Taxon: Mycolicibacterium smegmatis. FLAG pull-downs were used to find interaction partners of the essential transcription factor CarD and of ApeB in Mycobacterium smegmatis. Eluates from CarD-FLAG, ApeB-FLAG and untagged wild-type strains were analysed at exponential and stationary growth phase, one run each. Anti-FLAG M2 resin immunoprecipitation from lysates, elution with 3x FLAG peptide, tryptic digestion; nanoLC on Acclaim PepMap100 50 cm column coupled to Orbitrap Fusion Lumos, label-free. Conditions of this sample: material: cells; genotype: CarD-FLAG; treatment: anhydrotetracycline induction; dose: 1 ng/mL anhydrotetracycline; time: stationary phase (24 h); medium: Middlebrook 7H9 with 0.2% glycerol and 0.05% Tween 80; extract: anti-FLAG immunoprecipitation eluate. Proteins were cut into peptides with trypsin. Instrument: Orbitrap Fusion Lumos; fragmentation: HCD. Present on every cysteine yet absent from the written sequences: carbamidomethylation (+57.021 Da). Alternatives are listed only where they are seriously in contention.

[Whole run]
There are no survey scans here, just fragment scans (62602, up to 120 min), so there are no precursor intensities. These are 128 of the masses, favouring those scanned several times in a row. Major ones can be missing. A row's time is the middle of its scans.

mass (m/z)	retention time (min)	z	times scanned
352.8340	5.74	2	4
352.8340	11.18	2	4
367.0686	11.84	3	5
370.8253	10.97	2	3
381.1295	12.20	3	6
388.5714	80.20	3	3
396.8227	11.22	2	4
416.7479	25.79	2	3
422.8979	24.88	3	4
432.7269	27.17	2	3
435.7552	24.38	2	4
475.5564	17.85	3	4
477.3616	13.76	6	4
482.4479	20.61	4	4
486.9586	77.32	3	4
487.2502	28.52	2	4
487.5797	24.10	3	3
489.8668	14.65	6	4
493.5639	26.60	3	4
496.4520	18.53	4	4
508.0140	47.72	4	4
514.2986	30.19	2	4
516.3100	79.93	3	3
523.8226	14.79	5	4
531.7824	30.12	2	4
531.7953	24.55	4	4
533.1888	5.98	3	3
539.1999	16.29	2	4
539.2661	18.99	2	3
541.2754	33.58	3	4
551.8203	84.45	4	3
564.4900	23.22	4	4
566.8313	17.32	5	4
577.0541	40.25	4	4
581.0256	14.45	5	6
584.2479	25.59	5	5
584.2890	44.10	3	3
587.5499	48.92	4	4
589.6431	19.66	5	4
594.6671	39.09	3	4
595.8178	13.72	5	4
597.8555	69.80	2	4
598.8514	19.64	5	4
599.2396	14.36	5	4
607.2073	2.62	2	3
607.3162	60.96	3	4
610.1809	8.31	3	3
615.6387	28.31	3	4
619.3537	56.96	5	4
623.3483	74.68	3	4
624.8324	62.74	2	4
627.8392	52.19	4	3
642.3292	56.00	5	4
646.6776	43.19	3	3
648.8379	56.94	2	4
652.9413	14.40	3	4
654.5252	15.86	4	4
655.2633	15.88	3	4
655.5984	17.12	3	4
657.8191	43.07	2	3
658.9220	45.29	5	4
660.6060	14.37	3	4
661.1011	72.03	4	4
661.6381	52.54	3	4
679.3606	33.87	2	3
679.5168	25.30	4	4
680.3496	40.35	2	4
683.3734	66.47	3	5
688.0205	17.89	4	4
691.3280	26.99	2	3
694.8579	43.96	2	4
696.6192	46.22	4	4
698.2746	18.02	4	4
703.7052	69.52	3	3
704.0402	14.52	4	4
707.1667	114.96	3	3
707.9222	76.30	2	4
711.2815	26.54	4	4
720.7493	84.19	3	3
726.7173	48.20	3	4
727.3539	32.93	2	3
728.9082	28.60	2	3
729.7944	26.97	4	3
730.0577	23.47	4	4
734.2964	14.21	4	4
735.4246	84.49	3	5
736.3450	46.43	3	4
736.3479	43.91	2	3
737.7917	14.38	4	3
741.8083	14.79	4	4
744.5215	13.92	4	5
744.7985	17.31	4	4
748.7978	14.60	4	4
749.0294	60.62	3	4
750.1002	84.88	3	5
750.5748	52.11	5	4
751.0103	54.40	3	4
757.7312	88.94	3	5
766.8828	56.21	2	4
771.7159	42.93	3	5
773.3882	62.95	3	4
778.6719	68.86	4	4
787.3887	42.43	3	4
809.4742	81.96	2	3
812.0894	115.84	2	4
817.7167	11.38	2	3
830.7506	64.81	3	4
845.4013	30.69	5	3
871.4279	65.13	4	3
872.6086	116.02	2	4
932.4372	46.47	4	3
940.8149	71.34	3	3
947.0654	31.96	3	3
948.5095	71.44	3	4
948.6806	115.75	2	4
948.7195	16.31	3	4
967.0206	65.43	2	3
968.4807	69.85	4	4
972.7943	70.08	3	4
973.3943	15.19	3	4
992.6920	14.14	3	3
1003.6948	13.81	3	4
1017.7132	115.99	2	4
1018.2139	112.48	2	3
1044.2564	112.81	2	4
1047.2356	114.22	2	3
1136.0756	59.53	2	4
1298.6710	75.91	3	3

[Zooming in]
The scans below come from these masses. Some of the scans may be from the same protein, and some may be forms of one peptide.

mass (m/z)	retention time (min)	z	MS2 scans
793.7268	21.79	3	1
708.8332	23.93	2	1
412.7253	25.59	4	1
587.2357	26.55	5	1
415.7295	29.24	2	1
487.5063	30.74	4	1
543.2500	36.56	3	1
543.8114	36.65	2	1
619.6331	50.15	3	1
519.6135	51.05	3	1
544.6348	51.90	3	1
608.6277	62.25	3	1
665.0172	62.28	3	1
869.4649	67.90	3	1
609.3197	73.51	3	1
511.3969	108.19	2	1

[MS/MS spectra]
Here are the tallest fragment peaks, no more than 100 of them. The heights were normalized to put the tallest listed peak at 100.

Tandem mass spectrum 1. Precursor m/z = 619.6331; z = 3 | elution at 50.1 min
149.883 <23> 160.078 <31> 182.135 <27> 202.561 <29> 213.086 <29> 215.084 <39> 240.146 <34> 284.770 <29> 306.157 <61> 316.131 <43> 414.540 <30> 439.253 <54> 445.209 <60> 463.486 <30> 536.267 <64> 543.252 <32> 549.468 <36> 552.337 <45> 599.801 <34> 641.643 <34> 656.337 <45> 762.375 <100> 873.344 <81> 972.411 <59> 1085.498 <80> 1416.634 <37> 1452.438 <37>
Interpretation: MTTPDILLVEADHDMR
Reliability: 90%
From: Mmp14a protein (mmpl4a, A0QPF6)
Ions assigned:
  213.086 internal PD
  215.084 b2-H2O
  306.157 y2
  316.131 b3-H2O
  439.253 internal PDIL
  543.252 y9++
  552.337 internal PDILL
  656.337 y11++
  762.375 y13++
  873.344 y7
  972.411 y8
  1085.498 y9

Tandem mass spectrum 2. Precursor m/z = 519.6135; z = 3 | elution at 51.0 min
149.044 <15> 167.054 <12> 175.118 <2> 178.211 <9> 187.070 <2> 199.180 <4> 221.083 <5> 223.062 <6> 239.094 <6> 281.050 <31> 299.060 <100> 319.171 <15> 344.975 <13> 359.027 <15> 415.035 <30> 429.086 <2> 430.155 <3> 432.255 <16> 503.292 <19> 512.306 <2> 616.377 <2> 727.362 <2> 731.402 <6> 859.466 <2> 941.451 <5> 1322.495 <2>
Interpretation: LLDAVDAGADLAIGSR
Reliability: 99%
From: Polyprenol monophosphomannose synthase (ppm1, A0QZ12)
Ions assigned:
  175.118 y1
  199.180 a2
  319.171 y3
  432.255 y4
  503.292 y5
  512.306 b5
  616.377 y6
  731.402 y7
  859.466 y9
  941.451 b10

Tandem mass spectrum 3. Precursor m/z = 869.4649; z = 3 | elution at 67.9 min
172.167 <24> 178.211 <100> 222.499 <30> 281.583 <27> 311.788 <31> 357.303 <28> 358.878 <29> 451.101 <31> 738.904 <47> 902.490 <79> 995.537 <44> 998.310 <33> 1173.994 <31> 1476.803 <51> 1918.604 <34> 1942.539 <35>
Interpretation: AINNGFSVVEVPITFTERELGVSK
Reliability: 60%
From: Polyprenol monophosphomannose synthase (ppm1, A0QZ12), if the peptide is right
Ions assigned:
  738.904 y13++
  902.490 b9
  995.537 y18++
  1476.803 y13

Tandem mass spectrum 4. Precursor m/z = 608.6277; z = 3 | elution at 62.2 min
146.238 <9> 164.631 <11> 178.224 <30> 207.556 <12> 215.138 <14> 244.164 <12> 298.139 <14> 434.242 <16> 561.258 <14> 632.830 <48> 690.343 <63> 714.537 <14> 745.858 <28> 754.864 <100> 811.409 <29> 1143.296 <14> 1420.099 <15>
Interpretation: DSIEDFQDFWRPIR
Reliability: 90%
From: Mmp14a protein (mmpl4a, A0QPF6)
Ions assigned:
  298.139 b3-H2O
  632.830 y9++
  690.343 y10++
  745.858 y11-H2O++
  754.864 y11++
  811.409 y12++

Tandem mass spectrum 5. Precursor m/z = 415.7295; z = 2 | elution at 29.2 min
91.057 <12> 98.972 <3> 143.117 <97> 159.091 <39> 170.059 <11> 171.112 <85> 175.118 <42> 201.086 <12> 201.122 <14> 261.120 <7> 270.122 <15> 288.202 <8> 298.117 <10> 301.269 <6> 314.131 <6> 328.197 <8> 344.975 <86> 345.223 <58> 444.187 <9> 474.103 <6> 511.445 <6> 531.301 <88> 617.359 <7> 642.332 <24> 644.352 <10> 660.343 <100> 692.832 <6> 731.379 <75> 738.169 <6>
Interpretation: VAEWGIR
Reliability: 98%
From: Polyprenol monophosphomannose synthase (ppm1, A0QZ12)
Ions assigned:
  143.117 a2
  159.091 immonium W
  171.112 b2
  175.118 y1
  201.086 internal AE
  288.202 y2
  328.197 y3-NH3
  345.223 y3
  444.187 internal AEWG
  531.301 y4
  642.332 y5-H2O
  660.343 y5
  731.379 y6

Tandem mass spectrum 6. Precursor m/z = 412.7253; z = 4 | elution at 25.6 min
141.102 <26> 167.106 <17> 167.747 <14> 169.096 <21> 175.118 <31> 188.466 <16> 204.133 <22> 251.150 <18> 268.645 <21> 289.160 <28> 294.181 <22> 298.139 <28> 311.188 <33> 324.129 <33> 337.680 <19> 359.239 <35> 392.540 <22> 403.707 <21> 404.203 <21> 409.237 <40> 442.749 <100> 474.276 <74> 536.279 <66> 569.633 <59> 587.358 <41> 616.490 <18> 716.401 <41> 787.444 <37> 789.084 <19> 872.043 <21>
Interpretation: VIHADIDPAEIGKNR
Reliability: 99%
From: Acetolactate synthase (ilvB, I7FZV4)
Ions assigned:
  141.102 internal PA-CO
  169.096 internal PA
  175.118 y1
  251.150 internal IH
  268.645 b5++
  289.160 y2
  294.181 y5++
  298.139 internal PAE
  324.129 internal HAD
  442.749 y8++
  474.276 y4
  536.279 b5
  587.358 y5
  716.401 y6
  787.444 y7

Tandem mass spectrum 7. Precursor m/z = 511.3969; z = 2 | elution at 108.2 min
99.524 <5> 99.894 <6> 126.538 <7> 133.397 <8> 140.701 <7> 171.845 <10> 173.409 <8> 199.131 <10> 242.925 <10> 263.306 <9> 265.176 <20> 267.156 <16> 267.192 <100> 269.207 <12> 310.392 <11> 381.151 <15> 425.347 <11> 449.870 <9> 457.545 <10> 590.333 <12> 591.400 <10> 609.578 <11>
Interpretation: unknown

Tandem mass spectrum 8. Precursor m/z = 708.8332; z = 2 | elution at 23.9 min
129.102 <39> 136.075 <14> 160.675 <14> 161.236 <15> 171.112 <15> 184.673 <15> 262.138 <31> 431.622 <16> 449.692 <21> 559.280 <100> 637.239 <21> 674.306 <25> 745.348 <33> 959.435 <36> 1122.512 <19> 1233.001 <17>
Interpretation: LGTDADVADPDATR
Reliability: 90%
From: non-specific serine/threonine protein kinase (MSMEG_3677, A0QYJ2)
Ions assigned:
  171.112 b2
  559.280 y5
  674.306 y6
  745.348 y7
  959.435 y9

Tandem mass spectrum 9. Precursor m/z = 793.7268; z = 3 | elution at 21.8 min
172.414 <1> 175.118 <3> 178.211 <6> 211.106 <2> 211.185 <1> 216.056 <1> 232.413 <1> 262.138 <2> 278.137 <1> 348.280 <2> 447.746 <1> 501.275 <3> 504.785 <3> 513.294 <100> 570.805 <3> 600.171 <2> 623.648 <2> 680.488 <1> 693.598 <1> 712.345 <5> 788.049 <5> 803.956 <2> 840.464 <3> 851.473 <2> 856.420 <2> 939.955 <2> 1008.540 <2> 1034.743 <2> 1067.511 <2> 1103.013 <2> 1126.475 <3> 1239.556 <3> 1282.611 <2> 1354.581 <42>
Interpretation: (ac)-SVPGEREQGAGEDPATVRPTQR
Reliability: 60%
From: Polyprenol monophosphomannose synthase (ppm1, A0QZ12), if the peptide is right
Ions assigned:
  175.118 y1
  211.106 b2-H2O
  501.275 y4
  504.785 y9-NH3++
  513.294 y9++
  570.805 y10++
  788.049 precursor-NH3+++
  840.464 y7-NH3
  856.420 y16++
  939.955 b18++
  1067.511 y20-NH3++
  1103.013 b21++
  1239.556 b12
  1354.581 b13

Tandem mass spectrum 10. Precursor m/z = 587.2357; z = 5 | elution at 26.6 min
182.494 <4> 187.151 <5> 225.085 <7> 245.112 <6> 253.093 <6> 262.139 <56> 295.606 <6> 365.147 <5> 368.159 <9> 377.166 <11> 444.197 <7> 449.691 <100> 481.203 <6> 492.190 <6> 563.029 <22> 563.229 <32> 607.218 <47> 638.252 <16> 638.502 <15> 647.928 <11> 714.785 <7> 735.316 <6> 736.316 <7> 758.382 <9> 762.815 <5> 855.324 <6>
Interpretation: not identified

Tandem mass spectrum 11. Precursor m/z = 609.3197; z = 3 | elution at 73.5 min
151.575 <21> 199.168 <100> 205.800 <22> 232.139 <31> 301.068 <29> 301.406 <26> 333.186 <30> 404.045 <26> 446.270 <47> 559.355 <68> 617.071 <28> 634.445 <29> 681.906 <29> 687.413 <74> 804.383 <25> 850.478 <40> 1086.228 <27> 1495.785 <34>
Interpretation: ADQYALAATAYQLLTGR
Reliability: 90%
From: non-specific serine/threonine protein kinase (MSMEG_3677, A0QYJ2)
Ions assigned:
  232.139 y2
  333.186 y3
  446.270 y4
  559.355 y5
  687.413 y6
  804.383 b8
  850.478 y7

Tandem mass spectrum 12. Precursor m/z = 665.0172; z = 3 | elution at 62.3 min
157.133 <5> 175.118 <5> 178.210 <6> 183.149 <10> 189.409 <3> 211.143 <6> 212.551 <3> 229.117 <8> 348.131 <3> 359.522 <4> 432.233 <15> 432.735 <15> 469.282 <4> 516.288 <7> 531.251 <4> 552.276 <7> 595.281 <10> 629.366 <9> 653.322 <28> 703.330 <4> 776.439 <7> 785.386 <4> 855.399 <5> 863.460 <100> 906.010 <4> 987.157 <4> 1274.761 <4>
Interpretation: AINNGFSVVEVPITFTER
Reliability: 60%
From: Polyprenol monophosphomannose synthase (ppm1, A0QZ12), if the peptide is right
Ions assigned:
  157.133 a2
  175.118 y1
  183.149 internal PI-CO
  211.143 internal PI
  229.117 internal VE
  432.233 y7++
  432.735 y7++ isotope
  552.276 y4
  653.322 y5
  785.386 b8-H2O
  863.460 y7
Probably mixed in: THNLEPYFESFINNLR (3+, m/z 665.33): y4 516.288, b5 595.281, y6 776.439, b7 855.399

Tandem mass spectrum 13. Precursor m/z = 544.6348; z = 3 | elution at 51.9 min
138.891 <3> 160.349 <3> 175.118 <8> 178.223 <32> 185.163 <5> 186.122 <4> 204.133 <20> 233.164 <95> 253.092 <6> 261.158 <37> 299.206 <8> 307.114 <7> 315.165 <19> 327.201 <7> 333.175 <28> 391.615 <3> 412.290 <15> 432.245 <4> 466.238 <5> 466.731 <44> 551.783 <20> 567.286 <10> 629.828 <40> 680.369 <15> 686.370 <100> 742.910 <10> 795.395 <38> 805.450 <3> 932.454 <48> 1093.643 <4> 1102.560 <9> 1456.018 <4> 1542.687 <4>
Interpretation: FLLGVGIHDITAGYR
Reliability: 99%
From: Polyprenol monophosphomannose synthase (ppm1, A0QZ12)
Ions assigned:
  175.118 y1
  233.164 a2
  253.092 internal HD
  261.158 b2
  327.201 internal LGVG
  466.238 y4
  466.731 y8++
  551.783 y10++
  567.286 y5
  629.828 y12++
  680.369 y6
  686.370 y13++
  742.910 y14++
  795.395 y7
  932.454 y8
  1102.560 y10

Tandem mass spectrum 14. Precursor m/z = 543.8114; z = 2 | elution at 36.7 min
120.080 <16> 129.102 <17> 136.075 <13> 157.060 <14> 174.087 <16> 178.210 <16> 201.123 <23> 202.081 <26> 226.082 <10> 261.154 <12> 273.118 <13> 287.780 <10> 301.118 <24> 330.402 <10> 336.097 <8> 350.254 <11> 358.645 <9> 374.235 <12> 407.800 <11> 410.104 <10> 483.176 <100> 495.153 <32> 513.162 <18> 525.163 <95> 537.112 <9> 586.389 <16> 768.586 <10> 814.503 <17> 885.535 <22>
Interpretation: NSADLLVLNK
Reliability: 99%
From: Mmp14a protein (mmpl4a, A0QPF6)
Ions assigned:
  129.102 y1-H2O
  174.087 a2
  202.081 b2
  261.154 y2
  273.118 b3
  374.235 y3
  586.389 y5
  814.503 y7
  885.535 y8

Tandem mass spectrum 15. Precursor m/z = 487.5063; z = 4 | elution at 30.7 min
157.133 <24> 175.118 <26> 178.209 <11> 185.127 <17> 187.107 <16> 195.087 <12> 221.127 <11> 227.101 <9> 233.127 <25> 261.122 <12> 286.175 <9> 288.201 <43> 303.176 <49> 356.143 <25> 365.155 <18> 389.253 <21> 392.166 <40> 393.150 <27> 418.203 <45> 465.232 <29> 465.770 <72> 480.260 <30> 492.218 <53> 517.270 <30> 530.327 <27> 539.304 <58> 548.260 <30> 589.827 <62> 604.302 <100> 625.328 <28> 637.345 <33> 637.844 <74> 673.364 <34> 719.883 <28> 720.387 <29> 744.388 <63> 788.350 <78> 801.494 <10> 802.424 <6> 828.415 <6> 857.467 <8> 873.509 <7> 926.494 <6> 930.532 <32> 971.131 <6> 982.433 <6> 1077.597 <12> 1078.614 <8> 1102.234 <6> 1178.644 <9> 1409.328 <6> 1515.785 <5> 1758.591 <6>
Interpretation: DVKPANILLGHPGTDDQR selected as M+1
Reliability: 90%
From: non-specific serine/threonine protein kinase (MSMEG_3677, A0QYJ2)
Ions assigned:
  175.118 y1
  187.107 a2
  303.176 y2
  418.203 y3
  548.260 y10++
  625.328 b6
  788.350 y7
  982.433 y9

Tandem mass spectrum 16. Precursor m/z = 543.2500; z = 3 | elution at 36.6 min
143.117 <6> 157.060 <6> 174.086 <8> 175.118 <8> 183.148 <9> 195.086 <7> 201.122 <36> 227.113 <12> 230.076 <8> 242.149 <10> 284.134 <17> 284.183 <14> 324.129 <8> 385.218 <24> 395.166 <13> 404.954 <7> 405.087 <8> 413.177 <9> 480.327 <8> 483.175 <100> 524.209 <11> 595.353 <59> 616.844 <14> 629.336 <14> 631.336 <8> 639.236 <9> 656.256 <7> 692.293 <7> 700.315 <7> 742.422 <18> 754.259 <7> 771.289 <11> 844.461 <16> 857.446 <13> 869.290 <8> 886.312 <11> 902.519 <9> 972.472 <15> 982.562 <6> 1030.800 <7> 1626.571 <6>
Interpretation: DIRPLFDDNEEGHA
Reliability: 99%
From: Acetolactate synthase (ilvB, I7FZV4)
Ions assigned:
  195.086 internal GH
  201.122 a2
  227.113 y2
  230.076 internal DN
  284.134 y3
  324.129 internal EGH
  385.218 b3
  395.166 y4-H2O
  413.177 y4
  480.327 internal IRPL
  524.209 y5-H2O
  595.353 b5
  639.236 y6-NH3
  656.256 y6
  700.315 y12++
  742.422 b6
  754.259 y7-NH3
  771.289 y7
  857.446 b7
  869.290 y8-NH3
  886.312 y8
  972.472 b8

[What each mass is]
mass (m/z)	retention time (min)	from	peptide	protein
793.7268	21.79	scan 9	(ac)-SVPGEREQGAGEDPATVRPTQR (uncertain)	ppm1, if the peptide is right
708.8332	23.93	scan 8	LGTDADVADPDATR	non-specific serine/threonine protein kinase (A0QYJ2)
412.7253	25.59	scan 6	VIHADIDPAEIGKNR	ilvB
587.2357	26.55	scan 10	unknown	-
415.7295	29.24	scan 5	VAEWGIR	ppm1
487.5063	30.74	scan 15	DVKPANILLGHPGTDDQR selected as M+1	non-specific serine/threonine protein kinase (A0QYJ2)
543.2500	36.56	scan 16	DIRPLFDDNEEGHA	ilvB
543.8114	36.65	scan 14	NSADLLVLNK	mmpl4a
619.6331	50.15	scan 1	MTTPDILLVEADHDMR	mmpl4a
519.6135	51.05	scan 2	LLDAVDAGADLAIGSR	ppm1
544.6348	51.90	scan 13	FLLGVGIHDITAGYR	ppm1
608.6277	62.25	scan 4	DSIEDFQDFWRPIR	mmpl4a
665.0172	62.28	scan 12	AINNGFSVVEVPITFTER (uncertain)	ppm1, if the peptide is right
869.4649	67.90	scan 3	AINNGFSVVEVPITFTERELGVSK (uncertain)	ppm1, if the peptide is right
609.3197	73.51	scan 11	ADQYALAATAYQLLTGR	non-specific serine/threonine protein kinase (A0QYJ2)
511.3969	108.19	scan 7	unknown	-

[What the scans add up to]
- Scans 1, 4 and 14: 3 peptides of Mmp14a protein (mmpl4a, A0QPF6). These scans cover residues 434-459 and 561-574 of its 960 residues.
- Scans 2, 5 and 13: 3 peptides of Polyprenol monophosphomannose synthase (ppm1, A0QZ12). These scans cover residues 126-141, 168-182 and 248-254 of its 265 residues. Scans 3, 9 and 12 may belong here too.
- Scans 6 and 16: 2 peptides of Acetolactate synthase (ilvB, I7FZV4). These scans cover residues 331-345 and 605-618 of its 618 residues.
- Scans 8, 11 and 15: 3 peptides of non-specific serine/threonine protein kinase (MSMEG_3677, A0QYJ2). These scans cover residues 137-154, 199-215 and 278-291 of its 493 residues.